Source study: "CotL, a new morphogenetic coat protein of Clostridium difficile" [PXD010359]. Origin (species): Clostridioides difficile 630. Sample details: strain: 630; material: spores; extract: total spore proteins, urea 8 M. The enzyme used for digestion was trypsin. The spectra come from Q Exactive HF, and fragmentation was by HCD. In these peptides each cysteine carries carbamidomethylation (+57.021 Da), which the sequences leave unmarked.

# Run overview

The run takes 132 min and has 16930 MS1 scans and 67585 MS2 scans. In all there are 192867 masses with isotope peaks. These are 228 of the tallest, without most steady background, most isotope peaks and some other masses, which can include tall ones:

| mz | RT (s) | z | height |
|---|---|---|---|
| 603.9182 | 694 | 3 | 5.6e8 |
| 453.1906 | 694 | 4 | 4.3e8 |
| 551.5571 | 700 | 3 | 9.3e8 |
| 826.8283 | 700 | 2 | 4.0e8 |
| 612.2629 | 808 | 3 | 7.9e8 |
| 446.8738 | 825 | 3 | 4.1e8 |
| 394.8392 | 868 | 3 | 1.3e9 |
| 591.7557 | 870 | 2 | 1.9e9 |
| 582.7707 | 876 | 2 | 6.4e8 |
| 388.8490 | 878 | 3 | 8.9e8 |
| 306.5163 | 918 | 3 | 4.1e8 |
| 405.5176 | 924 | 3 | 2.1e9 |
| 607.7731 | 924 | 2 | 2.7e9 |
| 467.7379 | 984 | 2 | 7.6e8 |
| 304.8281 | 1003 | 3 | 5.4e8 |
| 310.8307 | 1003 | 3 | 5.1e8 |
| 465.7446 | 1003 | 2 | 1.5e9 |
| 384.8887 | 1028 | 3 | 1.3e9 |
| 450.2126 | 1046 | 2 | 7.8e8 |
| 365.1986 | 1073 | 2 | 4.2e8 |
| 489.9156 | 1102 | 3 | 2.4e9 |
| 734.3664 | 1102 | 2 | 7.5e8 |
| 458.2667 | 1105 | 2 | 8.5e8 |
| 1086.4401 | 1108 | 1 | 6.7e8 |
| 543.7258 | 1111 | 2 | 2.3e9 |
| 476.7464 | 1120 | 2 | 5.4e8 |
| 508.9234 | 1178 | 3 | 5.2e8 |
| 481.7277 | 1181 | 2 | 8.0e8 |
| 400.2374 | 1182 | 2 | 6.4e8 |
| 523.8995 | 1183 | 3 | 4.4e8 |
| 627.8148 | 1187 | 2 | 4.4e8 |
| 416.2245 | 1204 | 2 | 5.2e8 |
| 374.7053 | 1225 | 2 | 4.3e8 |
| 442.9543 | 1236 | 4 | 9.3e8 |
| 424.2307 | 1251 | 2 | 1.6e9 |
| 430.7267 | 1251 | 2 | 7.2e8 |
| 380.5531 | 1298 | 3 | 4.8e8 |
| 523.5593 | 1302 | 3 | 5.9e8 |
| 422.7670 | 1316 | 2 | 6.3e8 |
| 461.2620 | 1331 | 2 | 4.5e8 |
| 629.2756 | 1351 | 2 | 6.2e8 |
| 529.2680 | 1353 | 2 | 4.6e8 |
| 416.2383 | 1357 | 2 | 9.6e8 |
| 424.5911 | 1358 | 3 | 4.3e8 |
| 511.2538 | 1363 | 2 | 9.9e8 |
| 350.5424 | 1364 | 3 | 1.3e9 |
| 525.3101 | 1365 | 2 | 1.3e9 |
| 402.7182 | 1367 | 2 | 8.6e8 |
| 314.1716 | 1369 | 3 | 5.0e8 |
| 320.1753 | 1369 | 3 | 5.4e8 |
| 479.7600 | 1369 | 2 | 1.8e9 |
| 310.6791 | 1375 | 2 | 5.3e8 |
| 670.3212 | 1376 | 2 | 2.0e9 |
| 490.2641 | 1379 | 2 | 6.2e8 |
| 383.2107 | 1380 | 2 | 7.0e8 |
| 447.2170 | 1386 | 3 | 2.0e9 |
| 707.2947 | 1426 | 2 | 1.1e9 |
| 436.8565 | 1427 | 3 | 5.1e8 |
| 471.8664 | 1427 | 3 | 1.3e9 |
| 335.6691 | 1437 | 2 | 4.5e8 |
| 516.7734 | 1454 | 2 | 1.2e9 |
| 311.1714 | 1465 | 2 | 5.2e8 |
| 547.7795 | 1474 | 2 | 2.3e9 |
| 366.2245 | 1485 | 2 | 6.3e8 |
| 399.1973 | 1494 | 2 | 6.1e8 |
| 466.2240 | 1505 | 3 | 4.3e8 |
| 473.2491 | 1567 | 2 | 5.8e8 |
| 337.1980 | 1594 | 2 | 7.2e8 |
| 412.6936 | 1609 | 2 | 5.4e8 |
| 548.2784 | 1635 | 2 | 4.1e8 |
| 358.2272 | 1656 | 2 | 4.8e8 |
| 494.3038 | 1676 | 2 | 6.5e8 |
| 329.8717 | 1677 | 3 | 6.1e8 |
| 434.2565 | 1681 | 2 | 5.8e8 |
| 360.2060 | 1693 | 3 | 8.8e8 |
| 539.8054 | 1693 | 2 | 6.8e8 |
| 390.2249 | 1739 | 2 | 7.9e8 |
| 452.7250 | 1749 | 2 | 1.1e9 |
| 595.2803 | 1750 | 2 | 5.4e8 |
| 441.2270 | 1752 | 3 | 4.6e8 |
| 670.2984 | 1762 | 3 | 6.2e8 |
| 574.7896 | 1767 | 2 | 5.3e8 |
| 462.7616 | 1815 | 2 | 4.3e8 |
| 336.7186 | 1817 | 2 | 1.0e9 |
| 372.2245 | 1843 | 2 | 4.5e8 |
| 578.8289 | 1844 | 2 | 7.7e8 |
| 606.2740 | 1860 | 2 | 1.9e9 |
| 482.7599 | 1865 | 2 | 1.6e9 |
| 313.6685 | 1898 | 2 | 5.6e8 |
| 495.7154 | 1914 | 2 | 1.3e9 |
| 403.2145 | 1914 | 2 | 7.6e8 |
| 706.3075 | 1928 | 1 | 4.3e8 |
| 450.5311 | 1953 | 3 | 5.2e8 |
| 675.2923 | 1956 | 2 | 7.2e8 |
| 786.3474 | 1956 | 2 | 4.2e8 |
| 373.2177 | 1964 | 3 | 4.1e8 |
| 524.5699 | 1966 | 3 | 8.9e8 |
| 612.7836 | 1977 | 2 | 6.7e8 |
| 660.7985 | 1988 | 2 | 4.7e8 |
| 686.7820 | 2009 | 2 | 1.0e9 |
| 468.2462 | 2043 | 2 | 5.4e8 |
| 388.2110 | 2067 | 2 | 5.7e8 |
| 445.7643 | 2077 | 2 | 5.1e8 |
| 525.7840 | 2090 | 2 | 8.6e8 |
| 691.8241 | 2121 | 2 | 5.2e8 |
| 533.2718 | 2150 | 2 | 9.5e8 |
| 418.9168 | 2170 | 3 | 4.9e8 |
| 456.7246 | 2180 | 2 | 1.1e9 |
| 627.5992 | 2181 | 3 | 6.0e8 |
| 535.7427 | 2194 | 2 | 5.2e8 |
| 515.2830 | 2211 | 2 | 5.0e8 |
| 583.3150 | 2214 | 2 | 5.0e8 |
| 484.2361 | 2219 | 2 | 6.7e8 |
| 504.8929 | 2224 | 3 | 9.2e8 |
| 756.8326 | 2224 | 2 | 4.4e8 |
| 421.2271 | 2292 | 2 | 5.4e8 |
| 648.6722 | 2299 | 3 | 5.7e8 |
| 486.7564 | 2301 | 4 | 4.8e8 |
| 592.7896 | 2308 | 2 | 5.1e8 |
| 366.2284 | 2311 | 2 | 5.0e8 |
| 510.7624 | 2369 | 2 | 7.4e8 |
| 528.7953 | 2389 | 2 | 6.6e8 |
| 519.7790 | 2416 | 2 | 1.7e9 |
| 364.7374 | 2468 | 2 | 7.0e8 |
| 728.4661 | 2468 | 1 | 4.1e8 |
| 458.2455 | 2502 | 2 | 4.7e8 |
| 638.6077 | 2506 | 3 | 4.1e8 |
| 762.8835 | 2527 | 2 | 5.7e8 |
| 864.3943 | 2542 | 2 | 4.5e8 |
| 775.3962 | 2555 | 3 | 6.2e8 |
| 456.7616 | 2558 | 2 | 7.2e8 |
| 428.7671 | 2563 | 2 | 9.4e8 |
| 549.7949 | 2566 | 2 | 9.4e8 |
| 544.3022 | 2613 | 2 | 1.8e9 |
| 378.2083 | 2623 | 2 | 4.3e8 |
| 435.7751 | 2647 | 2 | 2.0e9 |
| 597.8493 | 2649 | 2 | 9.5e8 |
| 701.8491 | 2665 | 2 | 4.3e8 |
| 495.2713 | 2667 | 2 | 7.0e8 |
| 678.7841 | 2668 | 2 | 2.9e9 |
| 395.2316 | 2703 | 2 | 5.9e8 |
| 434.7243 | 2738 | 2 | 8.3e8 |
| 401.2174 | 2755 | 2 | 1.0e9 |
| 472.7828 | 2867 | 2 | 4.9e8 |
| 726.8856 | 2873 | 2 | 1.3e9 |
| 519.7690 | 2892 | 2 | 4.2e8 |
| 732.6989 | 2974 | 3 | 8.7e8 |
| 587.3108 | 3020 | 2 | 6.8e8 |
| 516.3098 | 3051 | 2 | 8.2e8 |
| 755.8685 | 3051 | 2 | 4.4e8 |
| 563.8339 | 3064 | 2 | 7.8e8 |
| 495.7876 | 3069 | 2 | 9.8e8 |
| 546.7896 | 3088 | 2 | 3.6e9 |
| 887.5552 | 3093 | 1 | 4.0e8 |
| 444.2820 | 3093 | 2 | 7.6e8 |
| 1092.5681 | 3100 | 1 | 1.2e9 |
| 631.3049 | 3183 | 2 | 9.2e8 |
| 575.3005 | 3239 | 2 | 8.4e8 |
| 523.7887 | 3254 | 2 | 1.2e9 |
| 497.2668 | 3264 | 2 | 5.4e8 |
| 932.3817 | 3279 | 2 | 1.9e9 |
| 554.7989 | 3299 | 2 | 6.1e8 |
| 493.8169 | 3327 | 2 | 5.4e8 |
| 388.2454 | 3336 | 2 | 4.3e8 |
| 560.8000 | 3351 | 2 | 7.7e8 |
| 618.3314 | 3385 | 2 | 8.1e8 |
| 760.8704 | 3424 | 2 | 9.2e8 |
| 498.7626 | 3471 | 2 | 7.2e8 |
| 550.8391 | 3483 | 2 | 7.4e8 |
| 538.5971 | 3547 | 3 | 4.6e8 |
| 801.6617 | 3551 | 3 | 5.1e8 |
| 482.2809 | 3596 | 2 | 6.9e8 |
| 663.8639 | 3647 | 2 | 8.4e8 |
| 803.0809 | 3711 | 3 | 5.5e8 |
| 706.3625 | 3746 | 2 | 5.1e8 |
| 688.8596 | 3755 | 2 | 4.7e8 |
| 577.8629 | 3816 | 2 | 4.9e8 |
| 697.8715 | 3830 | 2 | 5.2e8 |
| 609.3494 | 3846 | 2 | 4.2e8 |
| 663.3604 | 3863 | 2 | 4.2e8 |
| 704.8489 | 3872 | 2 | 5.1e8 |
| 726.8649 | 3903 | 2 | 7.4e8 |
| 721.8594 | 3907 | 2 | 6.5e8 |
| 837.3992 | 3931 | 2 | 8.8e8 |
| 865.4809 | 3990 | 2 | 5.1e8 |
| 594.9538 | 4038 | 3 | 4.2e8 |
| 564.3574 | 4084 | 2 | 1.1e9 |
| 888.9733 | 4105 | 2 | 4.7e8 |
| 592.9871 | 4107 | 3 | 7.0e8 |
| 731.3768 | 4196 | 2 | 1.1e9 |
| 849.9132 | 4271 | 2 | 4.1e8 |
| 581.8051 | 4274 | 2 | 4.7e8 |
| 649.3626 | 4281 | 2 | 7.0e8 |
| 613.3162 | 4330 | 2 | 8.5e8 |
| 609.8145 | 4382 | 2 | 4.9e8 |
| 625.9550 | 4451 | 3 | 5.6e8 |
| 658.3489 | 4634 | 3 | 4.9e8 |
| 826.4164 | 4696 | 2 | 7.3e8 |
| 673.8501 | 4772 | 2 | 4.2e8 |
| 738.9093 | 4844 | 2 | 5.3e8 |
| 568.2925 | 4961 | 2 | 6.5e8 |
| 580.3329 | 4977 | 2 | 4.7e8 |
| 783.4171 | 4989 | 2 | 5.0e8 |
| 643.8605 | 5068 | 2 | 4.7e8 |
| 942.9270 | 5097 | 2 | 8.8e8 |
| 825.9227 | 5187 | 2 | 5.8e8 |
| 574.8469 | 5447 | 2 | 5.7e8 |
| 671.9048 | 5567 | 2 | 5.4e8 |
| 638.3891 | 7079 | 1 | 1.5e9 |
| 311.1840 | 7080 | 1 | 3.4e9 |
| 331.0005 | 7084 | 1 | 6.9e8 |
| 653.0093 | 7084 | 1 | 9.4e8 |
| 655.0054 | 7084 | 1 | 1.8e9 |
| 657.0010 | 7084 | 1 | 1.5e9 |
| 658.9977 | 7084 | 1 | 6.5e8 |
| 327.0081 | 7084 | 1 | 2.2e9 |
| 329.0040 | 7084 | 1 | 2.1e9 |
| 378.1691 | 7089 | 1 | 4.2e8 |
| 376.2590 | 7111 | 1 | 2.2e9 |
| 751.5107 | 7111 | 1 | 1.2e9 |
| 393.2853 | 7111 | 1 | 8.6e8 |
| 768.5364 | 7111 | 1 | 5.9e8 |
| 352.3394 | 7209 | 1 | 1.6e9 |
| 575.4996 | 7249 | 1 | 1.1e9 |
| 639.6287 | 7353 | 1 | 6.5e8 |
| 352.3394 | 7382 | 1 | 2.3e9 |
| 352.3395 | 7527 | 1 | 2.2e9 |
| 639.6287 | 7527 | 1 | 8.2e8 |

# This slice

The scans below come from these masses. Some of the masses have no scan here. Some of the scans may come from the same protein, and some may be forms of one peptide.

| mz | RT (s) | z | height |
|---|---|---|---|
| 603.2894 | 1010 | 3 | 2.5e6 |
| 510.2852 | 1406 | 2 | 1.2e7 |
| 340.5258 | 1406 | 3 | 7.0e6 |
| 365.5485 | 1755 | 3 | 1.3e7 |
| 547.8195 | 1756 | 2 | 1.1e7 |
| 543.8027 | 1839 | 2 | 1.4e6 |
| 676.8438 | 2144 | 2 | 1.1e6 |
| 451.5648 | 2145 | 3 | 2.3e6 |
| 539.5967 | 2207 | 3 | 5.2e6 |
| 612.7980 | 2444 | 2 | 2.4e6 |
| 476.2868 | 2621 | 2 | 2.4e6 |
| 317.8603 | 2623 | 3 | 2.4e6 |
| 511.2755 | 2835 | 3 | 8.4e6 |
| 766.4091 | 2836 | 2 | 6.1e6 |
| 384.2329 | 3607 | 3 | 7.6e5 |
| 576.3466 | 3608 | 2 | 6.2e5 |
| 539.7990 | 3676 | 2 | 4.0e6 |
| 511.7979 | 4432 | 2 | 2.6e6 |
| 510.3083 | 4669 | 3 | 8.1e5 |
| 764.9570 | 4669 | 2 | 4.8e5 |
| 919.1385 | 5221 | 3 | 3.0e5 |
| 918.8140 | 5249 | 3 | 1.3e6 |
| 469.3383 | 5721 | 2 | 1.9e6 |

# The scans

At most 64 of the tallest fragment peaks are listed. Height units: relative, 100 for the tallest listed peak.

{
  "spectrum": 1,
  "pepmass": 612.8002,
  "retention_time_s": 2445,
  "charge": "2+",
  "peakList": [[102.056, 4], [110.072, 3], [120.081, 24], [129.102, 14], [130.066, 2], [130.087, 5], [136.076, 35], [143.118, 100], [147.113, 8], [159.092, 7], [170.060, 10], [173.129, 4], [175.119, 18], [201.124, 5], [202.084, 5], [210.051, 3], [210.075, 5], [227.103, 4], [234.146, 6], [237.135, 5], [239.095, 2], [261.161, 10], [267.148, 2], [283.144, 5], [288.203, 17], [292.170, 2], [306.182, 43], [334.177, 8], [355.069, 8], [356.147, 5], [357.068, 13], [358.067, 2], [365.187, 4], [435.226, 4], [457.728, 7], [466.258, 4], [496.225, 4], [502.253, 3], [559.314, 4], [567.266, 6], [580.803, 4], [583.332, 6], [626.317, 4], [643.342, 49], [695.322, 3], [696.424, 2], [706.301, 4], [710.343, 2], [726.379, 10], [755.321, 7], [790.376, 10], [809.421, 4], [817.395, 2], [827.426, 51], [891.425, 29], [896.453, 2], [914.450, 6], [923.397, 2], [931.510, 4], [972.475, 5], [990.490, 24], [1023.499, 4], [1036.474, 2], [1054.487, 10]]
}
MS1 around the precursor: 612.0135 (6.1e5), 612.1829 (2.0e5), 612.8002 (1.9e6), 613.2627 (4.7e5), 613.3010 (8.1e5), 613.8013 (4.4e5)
ID: unassigned
Some peaks fit a peptide that may have been co-isolated: SNTNLQAMMSK, charge 2, m/z 612.79; its peaks: y1 147.113, b2 202.084, y2 234.146, y3 365.187, y4 496.225, y5 567.266, y6 695.322, y9 1023.499

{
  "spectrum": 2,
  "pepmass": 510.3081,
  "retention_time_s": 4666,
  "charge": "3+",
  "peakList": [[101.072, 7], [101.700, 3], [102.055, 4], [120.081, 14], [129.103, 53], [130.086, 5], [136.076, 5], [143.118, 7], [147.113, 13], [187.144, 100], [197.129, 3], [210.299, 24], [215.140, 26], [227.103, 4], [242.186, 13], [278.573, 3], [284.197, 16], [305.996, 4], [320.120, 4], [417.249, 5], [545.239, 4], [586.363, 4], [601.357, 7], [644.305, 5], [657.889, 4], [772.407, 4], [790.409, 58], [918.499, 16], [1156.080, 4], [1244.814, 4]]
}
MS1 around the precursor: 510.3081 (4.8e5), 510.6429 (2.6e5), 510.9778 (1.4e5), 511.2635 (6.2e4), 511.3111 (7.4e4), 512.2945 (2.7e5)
ID: TLLGIIKPFEGNVK [90%]
What each peak is:
102.055 immonium E
120.081 immonium F
129.103 y1-H2O
130.086 y1-NH3
147.113 y1
187.144 a2
197.129 b2-H2O
215.140 b2
242.186 internal IK
284.197 internal LLG
417.249 y4
545.239 internal PFEGN
601.357 y11++
644.305 internal PFEGNV
657.889 y12++
772.407 y7-H2O
790.409 y7
918.499 y8

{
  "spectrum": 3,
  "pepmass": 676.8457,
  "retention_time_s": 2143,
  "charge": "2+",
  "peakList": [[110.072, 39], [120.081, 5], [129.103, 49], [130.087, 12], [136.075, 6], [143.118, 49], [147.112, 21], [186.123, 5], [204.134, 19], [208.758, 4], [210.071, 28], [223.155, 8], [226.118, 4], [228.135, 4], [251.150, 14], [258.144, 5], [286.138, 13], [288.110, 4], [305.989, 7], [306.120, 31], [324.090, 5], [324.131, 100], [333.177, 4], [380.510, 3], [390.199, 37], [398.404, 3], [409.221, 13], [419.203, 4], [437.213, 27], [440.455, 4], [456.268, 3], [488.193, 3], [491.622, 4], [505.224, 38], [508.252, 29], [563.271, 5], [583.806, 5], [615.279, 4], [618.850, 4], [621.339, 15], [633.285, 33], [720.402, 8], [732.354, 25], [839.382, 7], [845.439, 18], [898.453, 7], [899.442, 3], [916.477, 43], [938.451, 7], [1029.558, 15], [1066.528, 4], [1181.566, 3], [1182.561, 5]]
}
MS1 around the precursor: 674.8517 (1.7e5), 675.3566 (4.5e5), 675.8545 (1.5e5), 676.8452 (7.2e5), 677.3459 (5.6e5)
ID: GEHIALVGAN(deam)GEGK [99%]
What each peak is:
110.072 immonium H
129.103 y1-H2O
130.087 y1-NH3
147.112 y1
186.123 y2-H2O
204.134 y2
223.155 internal HI-CO
228.135 internal VGA
251.150 internal HI
306.120 b3-H2O
324.131 b3
333.177 y3
390.199 y4
409.221 a4
419.203 b4-H2O
437.213 b4
488.193 y5-NH3
505.224 y5
508.252 b5
583.806 y12++
615.279 y7-H2O
621.339 b6
633.285 y7
720.402 b7
732.354 y8
845.439 y9
898.453 y10-H2O
899.442 y10-NH3
916.477 y10
1029.558 y11

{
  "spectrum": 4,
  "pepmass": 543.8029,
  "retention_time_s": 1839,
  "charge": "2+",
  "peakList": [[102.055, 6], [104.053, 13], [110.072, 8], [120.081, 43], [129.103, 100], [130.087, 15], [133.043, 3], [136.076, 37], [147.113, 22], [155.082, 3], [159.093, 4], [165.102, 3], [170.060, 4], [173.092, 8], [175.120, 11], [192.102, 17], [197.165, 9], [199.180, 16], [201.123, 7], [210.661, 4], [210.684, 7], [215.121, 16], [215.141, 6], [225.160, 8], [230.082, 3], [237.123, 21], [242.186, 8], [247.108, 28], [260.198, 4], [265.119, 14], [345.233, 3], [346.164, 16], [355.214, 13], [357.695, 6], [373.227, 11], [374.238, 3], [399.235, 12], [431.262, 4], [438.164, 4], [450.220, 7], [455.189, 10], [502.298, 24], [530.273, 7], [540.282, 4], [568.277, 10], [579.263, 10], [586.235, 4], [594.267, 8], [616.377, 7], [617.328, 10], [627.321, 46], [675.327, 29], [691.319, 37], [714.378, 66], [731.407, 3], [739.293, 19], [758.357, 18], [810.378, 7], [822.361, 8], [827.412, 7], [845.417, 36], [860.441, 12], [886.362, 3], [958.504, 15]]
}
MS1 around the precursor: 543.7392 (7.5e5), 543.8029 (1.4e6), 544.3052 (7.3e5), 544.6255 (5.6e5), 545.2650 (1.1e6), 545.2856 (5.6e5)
ID: KLMPDAGNIK [99%]
What each peak is:
104.053 immonium M
129.103 y1-H2O
130.087 y1-NH3
147.113 y1
225.160 b2-NH3
242.186 b2
260.198 y2
345.233 a3
355.214 b3-H2O
357.695 y7++
373.227 b3
374.238 y3
431.262 y4
455.189 internal PDAGN
502.298 y5
568.277 b5-NH3
617.328 y6
714.378 y7
810.378 b8-NH3
827.412 b8
845.417 y8
958.504 y9

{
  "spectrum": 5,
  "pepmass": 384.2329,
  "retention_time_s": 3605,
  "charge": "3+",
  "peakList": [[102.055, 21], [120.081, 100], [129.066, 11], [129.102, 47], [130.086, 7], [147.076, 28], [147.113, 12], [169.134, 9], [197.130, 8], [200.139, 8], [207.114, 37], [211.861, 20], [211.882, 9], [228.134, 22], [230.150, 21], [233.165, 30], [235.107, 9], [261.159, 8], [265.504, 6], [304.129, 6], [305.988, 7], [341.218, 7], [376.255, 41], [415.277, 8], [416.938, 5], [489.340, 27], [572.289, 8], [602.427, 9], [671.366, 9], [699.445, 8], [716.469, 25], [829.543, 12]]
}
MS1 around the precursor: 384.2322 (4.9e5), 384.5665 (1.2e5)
ID: SSFLNIITKK [99%]
What each peak is:
120.081 immonium F
129.102 y1-H2O
130.086 y1-NH3
147.076 a2
147.113 y1
200.139 internal LN-CO
207.114 internal SF-CO
228.134 internal LN
230.150 internal TK
233.165 internal FL-CO
235.107 internal SF
261.159 internal FL
304.129 b3-H2O
341.218 internal LNI
376.255 y3
415.277 y7++
489.340 y4
602.427 y5
699.445 y6-NH3
716.469 y6
829.543 y7

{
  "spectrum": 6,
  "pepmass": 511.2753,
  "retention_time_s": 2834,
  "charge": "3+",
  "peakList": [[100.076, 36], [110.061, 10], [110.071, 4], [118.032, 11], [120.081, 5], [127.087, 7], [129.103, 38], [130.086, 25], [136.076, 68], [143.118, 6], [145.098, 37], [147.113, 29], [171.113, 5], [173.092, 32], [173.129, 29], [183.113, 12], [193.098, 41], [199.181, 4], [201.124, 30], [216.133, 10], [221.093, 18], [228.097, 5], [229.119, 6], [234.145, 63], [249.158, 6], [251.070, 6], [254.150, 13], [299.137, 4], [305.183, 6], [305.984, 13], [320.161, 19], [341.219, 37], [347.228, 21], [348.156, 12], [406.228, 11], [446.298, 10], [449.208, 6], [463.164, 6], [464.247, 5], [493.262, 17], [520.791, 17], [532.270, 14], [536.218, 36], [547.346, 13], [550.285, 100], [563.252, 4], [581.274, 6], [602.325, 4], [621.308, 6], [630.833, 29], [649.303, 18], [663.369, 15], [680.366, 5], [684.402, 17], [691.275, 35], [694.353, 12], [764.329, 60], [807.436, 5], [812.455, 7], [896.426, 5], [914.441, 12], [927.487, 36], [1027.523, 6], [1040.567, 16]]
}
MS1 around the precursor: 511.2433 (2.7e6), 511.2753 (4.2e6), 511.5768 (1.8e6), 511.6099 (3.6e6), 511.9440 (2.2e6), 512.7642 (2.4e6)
ID: ATVGYLDQHTVLSK [99%]
What each peak is:
110.071 immonium H
129.103 y1-H2O
130.086 y1-NH3
136.076 immonium Y
145.098 a2
147.113 y1
173.092 b2
216.133 y2-H2O
234.145 y2
254.150 b3-H2O
320.161 internal VGY
347.228 y3
446.298 y4
464.247 y8++
520.791 y9++
547.346 y5
602.325 y10++
630.833 y11++
680.366 y12++
684.402 y6
812.455 y7
927.487 y8
1040.567 y9

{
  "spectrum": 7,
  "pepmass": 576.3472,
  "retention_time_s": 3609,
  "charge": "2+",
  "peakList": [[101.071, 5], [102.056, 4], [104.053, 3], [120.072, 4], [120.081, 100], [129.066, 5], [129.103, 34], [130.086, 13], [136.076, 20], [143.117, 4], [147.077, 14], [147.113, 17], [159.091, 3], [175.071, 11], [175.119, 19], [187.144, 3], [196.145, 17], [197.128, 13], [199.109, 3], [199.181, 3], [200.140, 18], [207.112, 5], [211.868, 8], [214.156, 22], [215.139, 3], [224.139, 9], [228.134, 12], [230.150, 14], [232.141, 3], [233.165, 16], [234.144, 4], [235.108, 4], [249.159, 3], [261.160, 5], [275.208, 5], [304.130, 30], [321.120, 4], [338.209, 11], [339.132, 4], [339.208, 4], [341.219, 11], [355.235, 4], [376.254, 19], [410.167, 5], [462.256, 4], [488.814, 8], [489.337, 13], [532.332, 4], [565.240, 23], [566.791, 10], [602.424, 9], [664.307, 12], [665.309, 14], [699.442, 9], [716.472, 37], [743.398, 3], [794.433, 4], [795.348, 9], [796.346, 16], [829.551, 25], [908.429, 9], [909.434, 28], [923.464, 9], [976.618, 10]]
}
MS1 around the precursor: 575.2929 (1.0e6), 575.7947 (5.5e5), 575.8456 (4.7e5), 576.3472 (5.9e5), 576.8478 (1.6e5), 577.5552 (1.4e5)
ID: SSFLNIITKK selected as M+1 [99%]
What each peak is:
120.081 immonium F
129.103 y1-H2O
130.086 y1-NH3
147.077 a2
147.113 y1
175.071 b2
187.144 internal IT-CO
197.128 internal IT-H2O
200.140 internal LN-CO
207.112 internal SF-CO
215.139 internal IT
228.134 internal LN
230.150 internal TK
233.165 internal FL-CO
235.108 internal SF
261.160 internal FL
275.208 y2
304.130 b3-H2O
341.219 internal LNI
376.254 y3
488.814 y8++
489.337 y4
532.332 y9++
602.424 y5
699.442 y6-NH3
716.472 y6
829.551 y7
976.618 y8

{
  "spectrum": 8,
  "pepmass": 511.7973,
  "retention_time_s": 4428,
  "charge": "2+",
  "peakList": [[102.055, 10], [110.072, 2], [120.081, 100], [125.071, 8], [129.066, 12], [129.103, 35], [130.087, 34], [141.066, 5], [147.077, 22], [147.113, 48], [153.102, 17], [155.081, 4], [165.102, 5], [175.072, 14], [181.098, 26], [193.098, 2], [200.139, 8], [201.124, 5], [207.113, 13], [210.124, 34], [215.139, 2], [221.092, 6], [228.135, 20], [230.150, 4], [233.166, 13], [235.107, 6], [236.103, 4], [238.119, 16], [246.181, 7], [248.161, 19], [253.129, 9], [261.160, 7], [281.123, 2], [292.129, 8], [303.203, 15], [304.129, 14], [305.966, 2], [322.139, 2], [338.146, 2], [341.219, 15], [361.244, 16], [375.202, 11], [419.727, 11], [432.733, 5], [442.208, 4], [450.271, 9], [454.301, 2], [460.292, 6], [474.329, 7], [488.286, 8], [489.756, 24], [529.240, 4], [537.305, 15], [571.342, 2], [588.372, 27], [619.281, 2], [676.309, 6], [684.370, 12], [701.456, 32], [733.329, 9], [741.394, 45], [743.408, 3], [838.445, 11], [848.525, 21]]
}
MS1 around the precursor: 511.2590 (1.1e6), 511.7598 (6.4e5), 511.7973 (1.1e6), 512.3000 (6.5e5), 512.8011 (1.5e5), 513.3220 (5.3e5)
Relative to scan 5, this peptide measures about 128.10 Da lighter. Shared peaks include scan 5's y1. Shifted by that mass: scan 5's y3 to 248.161 (y2 here), y4 to 361.244 (y3 here), y5 to 474.329 (y4 here), y6 to 588.372 (y5 here), y7 to 701.456 (y6 here).
ID: SSFLNIITK [99%]
What each peak is:
120.081 immonium F
129.103 y1-H2O
130.087 y1-NH3
147.077 a2
147.113 y1
175.072 b2
200.139 internal LN-CO
207.113 internal SF-CO
215.139 internal IT
228.135 internal LN
230.150 y2-H2O
233.166 internal FL-CO
235.107 internal SF
248.161 y2
261.160 internal FL
304.129 b3-H2O
322.139 b3
341.219 internal LNI
361.244 y3
375.202 internal FLN
454.301 internal LNII
474.329 y4
488.286 internal FLNI
571.342 y5-NH3
588.372 y5
701.456 y6
848.525 y7

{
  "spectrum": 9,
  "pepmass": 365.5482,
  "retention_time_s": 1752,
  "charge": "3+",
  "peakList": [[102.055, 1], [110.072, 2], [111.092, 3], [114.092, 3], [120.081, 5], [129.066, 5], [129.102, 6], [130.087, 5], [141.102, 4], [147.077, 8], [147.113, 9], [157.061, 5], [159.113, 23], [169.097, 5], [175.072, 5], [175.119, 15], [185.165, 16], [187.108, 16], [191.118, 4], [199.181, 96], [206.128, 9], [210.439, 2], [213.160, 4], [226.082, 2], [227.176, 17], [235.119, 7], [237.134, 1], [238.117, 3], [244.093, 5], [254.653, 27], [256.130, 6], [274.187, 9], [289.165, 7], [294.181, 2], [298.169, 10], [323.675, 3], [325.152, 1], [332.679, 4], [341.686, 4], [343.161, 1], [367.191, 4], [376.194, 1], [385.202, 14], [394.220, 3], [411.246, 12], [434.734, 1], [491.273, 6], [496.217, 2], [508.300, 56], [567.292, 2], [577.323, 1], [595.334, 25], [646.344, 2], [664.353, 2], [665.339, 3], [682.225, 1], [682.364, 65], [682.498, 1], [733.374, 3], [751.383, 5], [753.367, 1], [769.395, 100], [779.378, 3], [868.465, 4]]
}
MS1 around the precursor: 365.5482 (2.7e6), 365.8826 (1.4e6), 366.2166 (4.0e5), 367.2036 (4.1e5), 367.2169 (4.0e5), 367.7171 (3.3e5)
ID: LIVSSSPHVR [99%]
What each peak is:
110.072 immonium H
147.077 internal SS-CO
157.061 internal SS-H2O
159.113 internal VS-CO
169.097 internal VS-H2O
175.072 internal SS
175.119 y1
185.165 internal IV-CO
187.108 internal VS
199.181 a2
206.128 y3++
213.160 internal IV
227.176 b2
235.119 internal PH
237.134 internal HV
254.653 y4++
274.187 y2
289.165 y5-H2O++
298.169 y5++
332.679 y6-H2O++
341.686 y6++
376.194 y7-H2O++
385.202 y7++
394.220 y3-NH3
411.246 y3
434.734 y8++
491.273 y9++
508.300 y4
577.323 y5-H2O
595.334 y5
664.353 y6-H2O
665.339 y6-NH3
682.364 y6
751.383 y7-H2O
769.395 y7
868.465 y8

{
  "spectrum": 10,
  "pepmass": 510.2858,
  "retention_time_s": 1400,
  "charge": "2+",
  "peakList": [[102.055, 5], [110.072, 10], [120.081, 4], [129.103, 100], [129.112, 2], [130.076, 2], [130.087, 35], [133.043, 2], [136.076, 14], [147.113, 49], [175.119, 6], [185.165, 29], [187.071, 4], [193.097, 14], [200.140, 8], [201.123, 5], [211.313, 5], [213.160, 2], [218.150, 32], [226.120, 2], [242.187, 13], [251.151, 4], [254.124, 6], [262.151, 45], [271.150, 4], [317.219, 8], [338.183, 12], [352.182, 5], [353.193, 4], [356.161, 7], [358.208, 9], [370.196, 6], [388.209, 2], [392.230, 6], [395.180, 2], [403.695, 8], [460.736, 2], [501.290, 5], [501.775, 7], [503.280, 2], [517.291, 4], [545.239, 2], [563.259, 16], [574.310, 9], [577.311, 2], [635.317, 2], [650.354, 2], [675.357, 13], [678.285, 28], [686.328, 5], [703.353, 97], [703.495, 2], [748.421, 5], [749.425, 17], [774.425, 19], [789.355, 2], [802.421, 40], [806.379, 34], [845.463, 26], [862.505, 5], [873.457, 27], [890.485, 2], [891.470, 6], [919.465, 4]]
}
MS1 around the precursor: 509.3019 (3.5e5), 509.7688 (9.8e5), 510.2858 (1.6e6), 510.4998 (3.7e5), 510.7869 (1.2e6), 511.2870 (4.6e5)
ID: NRVFGEVAK [99%]
What each peak is:
102.055 immonium E
120.081 immonium F
129.103 y1-H2O
130.087 y1-NH3
147.113 y1
187.071 internal GE
200.140 y2-H2O
201.123 y2-NH3
218.150 y2
254.124 b2-NH3
271.150 b2
317.219 y3
352.182 b6++
353.193 b3-NH3
501.775 p-NH3++
503.280 y5
517.291 b4
574.310 b5
650.354 y6
675.357 a6
686.328 b6-NH3
703.353 b6
749.425 y7
774.425 a7
802.421 b7
845.463 a8
873.457 b8

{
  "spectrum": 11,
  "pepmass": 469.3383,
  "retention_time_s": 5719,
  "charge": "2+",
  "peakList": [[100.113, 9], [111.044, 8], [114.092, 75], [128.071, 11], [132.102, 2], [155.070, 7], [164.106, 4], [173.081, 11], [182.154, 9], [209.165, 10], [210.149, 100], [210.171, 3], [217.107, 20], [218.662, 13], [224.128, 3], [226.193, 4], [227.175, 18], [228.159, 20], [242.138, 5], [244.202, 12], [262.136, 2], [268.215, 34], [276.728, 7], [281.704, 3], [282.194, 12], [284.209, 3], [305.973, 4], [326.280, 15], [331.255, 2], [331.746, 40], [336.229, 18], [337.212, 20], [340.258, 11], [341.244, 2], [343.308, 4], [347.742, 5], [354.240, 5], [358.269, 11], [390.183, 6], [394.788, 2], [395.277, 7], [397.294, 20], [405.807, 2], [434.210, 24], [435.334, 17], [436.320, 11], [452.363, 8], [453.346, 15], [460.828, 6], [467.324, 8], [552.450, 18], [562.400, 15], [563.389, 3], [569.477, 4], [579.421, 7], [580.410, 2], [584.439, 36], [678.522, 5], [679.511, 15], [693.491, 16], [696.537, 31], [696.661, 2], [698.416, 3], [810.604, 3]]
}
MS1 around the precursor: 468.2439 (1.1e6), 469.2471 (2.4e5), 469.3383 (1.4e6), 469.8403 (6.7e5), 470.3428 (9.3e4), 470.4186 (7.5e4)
ID: not identified

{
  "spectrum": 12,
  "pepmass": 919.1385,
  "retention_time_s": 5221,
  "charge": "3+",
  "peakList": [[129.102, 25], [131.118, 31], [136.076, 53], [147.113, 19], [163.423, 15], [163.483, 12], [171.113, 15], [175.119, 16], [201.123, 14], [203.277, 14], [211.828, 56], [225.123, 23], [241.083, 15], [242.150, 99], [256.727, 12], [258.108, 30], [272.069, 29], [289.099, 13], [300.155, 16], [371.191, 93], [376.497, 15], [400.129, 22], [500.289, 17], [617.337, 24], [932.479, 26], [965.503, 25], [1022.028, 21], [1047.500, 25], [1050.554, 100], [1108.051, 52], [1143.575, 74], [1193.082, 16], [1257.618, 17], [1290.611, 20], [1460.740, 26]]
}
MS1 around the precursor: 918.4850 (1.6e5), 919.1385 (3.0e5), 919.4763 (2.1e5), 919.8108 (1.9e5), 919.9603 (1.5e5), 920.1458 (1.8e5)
ID: IQEVAN(deam)GLGLGEIGLDKDVTDLSGGQR [98%]
What each peak is:
171.113 internal VA
175.119 y1
201.123 internal VT
225.123 b2-NH3
242.150 b2
258.108 internal QE
300.155 internal EVA
371.191 b3
617.337 y6
932.479 y9
965.503 y19++
1022.028 y20++
1047.500 y10
1050.554 y21++
1108.051 y22++
1143.575 y23++
1257.618 y25++
1290.611 y12
1460.740 y14

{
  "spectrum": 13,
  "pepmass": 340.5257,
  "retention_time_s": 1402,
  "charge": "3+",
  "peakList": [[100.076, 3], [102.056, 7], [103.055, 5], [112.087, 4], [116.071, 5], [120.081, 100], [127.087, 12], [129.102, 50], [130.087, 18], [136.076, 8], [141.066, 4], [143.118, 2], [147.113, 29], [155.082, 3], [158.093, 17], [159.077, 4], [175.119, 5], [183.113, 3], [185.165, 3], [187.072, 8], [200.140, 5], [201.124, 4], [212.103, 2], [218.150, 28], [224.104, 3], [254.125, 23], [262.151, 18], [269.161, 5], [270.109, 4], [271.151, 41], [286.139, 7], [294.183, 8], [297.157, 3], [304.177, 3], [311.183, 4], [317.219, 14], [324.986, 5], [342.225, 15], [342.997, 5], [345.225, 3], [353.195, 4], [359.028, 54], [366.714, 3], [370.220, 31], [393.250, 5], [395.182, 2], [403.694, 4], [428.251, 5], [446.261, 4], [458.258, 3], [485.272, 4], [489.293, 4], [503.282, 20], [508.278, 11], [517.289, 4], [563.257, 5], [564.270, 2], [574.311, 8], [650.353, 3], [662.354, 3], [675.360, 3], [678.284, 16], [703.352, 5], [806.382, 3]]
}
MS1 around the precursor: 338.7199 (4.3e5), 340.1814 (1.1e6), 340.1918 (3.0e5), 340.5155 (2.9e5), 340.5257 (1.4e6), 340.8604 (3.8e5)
Same neutral mass as scan 10, at another charge and at about the same time. Recurring here: that scan's b4, b5, b6, y1, y2, y3, y5 and y6.
ID: NRVFGEVAK [99%]
What each peak is:
102.056 immonium E
112.087 immonium R-NH3
120.081 immonium F
129.102 y1-H2O
130.087 y1-NH3
147.113 y1
159.077 internal GE-CO
187.072 internal GE
200.140 y2-H2O
201.124 y2-NH3
218.150 y2
254.125 b2-NH3
271.151 b2
286.139 internal GEV
317.219 y3
342.225 a3
353.195 b3-NH3
370.220 b3
428.251 y4-H2O
446.261 y4
485.272 y5-H2O
489.293 a4
503.282 y5
517.289 b4
574.311 b5
650.353 y6
675.360 a6
703.352 b6

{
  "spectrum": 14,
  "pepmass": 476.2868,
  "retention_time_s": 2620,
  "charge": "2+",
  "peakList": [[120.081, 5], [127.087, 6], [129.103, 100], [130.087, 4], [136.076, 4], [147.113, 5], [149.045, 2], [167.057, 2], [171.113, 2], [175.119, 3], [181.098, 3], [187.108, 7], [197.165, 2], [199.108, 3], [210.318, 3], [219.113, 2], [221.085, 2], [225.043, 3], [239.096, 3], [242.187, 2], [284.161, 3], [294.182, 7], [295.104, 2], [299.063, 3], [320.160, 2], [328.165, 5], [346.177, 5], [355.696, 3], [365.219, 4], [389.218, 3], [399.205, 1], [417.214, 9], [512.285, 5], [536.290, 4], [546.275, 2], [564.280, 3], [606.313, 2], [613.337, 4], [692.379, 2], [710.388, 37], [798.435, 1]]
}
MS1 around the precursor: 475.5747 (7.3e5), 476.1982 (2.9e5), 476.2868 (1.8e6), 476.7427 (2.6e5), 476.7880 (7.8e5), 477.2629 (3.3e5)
ID: IKPTFAFK [99%]
What each peak is:
120.081 immonium F
129.103 y1-H2O
130.087 y1-NH3
147.113 y1
242.187 b2
294.182 y2
320.160 internal TFA
328.165 internal PTF-H2O
346.177 internal PTF
355.696 y6++
365.219 y3
417.214 internal PTFA
512.285 y4
564.280 internal PTFAF
613.337 y5
692.379 y6-H2O
710.388 y6

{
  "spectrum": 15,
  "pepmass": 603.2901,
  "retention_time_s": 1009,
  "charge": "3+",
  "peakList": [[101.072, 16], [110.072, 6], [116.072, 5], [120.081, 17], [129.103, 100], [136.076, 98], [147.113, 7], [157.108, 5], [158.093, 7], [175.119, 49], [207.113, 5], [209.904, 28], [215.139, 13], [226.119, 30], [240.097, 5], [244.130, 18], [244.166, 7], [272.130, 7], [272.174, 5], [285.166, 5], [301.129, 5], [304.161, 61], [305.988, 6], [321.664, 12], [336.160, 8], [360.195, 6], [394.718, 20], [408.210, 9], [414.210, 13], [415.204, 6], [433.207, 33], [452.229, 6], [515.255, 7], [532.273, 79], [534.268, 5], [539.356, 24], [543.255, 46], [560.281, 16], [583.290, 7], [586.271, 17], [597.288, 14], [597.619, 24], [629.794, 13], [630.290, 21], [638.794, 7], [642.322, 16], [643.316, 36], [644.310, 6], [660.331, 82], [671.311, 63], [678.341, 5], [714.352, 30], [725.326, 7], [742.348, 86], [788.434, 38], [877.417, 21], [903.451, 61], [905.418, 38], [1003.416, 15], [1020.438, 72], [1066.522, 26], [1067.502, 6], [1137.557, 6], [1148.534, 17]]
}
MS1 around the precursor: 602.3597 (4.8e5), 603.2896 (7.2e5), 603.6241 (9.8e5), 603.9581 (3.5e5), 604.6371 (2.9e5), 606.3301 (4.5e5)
ID: RQEEQAYDKQVEER [99%]
What each peak is:
101.072 immonium Q
136.076 immonium Y
157.108 y1-H2O
158.093 y1-NH3
175.119 y1
244.130 internal DK
272.130 b4++
285.166 b2
304.161 y2
321.664 y5-H2O++
336.160 b5++
394.718 y6++
414.210 b3
433.207 y3
452.229 y7++
515.255 a4
532.273 y4
543.255 b4
560.281 y9-H2O++
597.288 p-H2O+++
597.619 p-NH3+++
629.794 b10-H2O++
630.290 b10-NH3++
638.794 b10++
642.322 y5-H2O
643.316 a5
660.331 y5
671.311 b5
714.352 a6
725.326 b6-NH3
742.348 b6
788.434 y6
877.417 a7
903.451 y7
905.418 b7
1003.416 b8-NH3
1020.438 b8
1066.522 y8
1137.557 y9
1148.534 b9

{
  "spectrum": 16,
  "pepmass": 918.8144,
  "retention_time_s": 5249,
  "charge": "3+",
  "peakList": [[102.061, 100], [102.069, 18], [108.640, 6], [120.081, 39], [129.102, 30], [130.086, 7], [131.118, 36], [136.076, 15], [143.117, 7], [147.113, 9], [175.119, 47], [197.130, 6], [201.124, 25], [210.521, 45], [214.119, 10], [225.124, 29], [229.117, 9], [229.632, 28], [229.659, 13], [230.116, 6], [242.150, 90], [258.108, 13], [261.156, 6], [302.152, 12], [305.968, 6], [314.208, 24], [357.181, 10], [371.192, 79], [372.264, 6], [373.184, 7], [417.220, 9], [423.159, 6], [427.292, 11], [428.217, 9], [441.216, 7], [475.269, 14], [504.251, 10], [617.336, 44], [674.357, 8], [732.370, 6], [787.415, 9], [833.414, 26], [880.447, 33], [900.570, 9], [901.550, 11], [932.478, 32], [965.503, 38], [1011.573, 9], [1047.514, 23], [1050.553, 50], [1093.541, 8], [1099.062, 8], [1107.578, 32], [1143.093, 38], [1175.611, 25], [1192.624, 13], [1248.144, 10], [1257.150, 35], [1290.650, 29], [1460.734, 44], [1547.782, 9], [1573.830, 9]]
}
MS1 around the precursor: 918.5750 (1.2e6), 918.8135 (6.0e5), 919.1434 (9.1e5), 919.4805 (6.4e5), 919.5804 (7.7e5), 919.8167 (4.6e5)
Relative to scan 12, the neutral mass is about 0.97 Da lighter. The peaks in common include scan 12's b3, y1, y6, y9, y10, y14, y19++ and y21++. Moved by the same mass, divided by the ion's charge: that scan's y22++ to 1107.578, y23++ to 1143.093, y25++ to 1257.150.
ID: IQEVANGLGLGEIGLDKDVTDLSGGQR [99%]
What each peak is:
175.119 y1
201.124 internal VT
225.124 b2-NH3
229.117 internal EV
230.116 internal QE-CO
242.150 b2
258.108 internal QE
357.181 internal QEV
371.192 b3
417.220 y4
428.217 internal QEVA
504.251 y5
617.336 y6
732.370 y7
787.415 y15++
833.414 y8
880.447 y17++
932.478 y9
965.503 y19++
1047.514 y10
1050.553 y21++
1099.062 y22-NH3++
1107.578 y22++
1143.093 y23++
1175.611 y11
1192.624 y24++
1248.144 y25-H2O++
1257.150 y25++
1290.650 y12
1460.734 y14
1573.830 y15

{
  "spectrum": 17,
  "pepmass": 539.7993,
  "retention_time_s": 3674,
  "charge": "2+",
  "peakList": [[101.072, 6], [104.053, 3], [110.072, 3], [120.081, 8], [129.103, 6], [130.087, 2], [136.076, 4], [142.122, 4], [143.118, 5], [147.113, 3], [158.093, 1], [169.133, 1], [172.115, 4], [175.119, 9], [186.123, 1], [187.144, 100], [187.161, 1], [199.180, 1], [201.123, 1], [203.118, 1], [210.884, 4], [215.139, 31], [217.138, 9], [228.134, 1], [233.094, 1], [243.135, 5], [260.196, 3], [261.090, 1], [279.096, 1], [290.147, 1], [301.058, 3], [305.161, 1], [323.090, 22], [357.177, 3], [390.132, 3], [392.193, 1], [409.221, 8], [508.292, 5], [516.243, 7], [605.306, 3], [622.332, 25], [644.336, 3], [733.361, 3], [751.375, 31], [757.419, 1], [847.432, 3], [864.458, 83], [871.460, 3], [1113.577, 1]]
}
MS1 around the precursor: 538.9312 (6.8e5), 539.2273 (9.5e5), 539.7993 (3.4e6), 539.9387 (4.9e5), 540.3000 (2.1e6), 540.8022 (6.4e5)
ID: TILENVSFR [99%]
What each peak is:
120.081 immonium F
158.093 y1-NH3
175.119 y1
187.144 a2
215.139 b2
243.135 internal LE
305.161 y2-NH3
357.177 internal LEN
392.193 y3-NH3
409.221 y3
508.292 y4
605.306 y5-NH3
622.332 y5
733.361 y6-H2O
751.375 y6
847.432 y7-NH3
864.458 y7
Probably co-isolated: MIMEELNLKPEDR, charge 3, m/z 539.94; its peaks: y2 290.147, y4 516.243, y5 644.336, y6 757.419, y7 871.460

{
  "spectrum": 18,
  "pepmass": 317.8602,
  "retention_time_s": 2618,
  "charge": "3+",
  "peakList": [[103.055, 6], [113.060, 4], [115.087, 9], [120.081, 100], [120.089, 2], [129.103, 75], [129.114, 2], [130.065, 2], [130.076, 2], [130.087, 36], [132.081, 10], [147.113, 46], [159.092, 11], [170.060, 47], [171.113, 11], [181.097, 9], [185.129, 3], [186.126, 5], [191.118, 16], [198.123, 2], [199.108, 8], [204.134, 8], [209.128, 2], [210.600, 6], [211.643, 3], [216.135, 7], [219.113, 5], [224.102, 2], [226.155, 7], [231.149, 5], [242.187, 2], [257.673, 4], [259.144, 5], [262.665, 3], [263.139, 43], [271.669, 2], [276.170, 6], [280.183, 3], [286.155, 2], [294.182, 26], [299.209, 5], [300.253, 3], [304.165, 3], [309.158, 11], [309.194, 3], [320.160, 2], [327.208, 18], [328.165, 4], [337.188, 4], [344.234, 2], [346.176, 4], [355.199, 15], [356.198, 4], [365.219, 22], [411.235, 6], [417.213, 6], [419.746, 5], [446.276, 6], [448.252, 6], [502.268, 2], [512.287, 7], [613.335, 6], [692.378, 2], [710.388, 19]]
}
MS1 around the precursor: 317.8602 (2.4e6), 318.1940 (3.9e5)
Same neutral mass as scan 14, in a different charge state and at about the same time. Shared peaks include that scan's b2, y1, y2, y3, y4, y5 and y6.
ID: IKPTFAFK [99%]
What each peak is:
120.081 immonium F
129.103 y1-H2O
130.087 y1-NH3
147.113 y1
211.643 b4-H2O++
242.187 b2
276.170 y2-H2O
294.182 y2
320.160 internal TFA
328.165 internal PTF-H2O
346.176 internal PTF
365.219 y3
411.235 y7-NH3++
417.213 internal PTFA
419.746 y7++
512.287 y4
613.335 y5
692.378 y6-H2O
710.388 y6

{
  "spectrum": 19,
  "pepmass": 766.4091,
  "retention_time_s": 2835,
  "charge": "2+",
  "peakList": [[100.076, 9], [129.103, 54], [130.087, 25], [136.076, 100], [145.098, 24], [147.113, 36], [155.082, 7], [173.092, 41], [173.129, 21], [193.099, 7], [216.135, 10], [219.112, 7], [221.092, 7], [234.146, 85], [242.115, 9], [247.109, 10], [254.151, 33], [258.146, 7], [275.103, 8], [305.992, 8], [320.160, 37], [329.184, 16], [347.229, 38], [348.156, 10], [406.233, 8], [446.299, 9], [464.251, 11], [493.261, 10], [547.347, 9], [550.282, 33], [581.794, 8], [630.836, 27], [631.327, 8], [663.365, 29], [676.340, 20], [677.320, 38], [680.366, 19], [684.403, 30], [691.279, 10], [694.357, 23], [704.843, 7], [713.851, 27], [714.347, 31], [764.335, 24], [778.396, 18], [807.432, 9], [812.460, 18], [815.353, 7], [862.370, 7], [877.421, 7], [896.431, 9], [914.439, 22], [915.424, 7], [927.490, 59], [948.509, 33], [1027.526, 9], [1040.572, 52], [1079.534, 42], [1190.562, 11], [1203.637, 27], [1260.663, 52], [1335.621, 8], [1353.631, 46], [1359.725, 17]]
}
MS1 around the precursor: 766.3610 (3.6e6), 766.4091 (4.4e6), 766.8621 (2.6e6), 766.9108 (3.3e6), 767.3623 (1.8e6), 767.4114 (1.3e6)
Same neutral mass as scan 6, at another charge and at about the same time. Recurring here: scan 6's y5, y6, y7, y8, y8++, y9, y11++ and y12++.
ID: ATVGYLDQHTVLSK [99%]
What each peak is:
129.103 y1-H2O
130.087 y1-NH3
136.076 immonium Y
145.098 a2
147.113 y1
155.082 b2-H2O
173.092 b2
193.099 internal GY-CO
216.135 y2-H2O
221.092 internal GY
234.146 y2
254.151 b3-H2O
258.146 internal TVG
320.160 internal VGY
329.184 b4
347.229 y3
446.299 y4
464.251 y8++
547.347 y5
630.836 y11++
680.366 y12++
684.403 y6
812.460 y7
927.490 y8
1040.572 y9
1203.637 y10
1260.663 y11
1359.725 y12

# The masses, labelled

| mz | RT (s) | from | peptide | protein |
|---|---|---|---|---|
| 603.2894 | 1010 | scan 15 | RQEEQAYDKQVEER | ABC-type transport system, ATP-binding protein (Q189Y0) |
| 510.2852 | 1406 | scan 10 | NRVFGEVAK | rnfD |
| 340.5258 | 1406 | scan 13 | NRVFGEVAK | rnfD |
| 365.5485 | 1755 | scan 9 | LIVSSSPHVR | rnfD |
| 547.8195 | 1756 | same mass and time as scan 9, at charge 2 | LIVSSSPHVR | rnfD |
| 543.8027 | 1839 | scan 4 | KLMPDAGNIK | ABC-type transport system, ATP-binding protein (Q189Y0) |
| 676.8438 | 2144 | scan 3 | GEHIALVGAN(deam)GEGK | ABC-type transport system, ATP-binding protein (Q189Y0) |
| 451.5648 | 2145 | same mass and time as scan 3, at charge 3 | GEHIALVGAN(deam)GEGK | ABC-type transport system, ATP-binding protein (Q189Y0) |
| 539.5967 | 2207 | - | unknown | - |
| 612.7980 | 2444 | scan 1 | unknown | - |
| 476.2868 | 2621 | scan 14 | IKPTFAFK | ABC-type transport system, ATP-binding protein (Q189Y0) |
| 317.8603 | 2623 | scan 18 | IKPTFAFK | ABC-type transport system, ATP-binding protein (Q189Y0) |
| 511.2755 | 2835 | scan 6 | ATVGYLDQHTVLSK | ABC-type transport system, ATP-binding protein (Q189Y0) |
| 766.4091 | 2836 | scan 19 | ATVGYLDQHTVLSK | ABC-type transport system, ATP-binding protein (Q189Y0) |
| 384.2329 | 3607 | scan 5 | SSFLNIITKK | ABC-type transport system, ATP-binding protein (Q189Y0) |
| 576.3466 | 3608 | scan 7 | SSFLNIITKK selected as M+1 | ABC-type transport system, ATP-binding protein (Q189Y0) |
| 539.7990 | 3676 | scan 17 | TILENVSFR | ABC-type transport system, ATP-binding protein (Q189Y0) |
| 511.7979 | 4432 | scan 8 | SSFLNIITK | ABC-type transport system, ATP-binding protein (Q189Y0) |
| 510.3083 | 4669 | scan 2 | TLLGIIKPFEGNVK | ABC-type transport system, ATP-binding protein (Q189Y0) |
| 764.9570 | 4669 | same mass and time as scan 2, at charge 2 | TLLGIIKPFEGNVK | ABC-type transport system, ATP-binding protein (Q189Y0) |
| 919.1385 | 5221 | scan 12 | IQEVAN(deam)GLGLGEIGLDKDVTDLSGGQR | ABC-type transport system, ATP-binding protein (Q189Y0) |
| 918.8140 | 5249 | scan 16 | IQEVANGLGLGEIGLDKDVTDLSGGQR | ABC-type transport system, ATP-binding protein (Q189Y0) |
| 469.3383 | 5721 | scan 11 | unknown | - |

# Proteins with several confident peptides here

- Scans 2, 3, 4, 5, 6, 7, 8, 12, 14, 15, 16, 17, 18 and 19: 10 peptides of ABC-type transport system, ATP-binding protein (CD630_07850, Q189Y0). These scans cover residues 15-23, 27-59, 64-77, 140-166, 254-267, 307-314 and 367-380 of its 516 residues.
- Scans 9, 10 and 13: 2 peptides of Ion-translocating oxidoreductase complex subunit D (rnfD, Q18B00). These scans cover residues 5-14 and 317-325 of its 325 residues.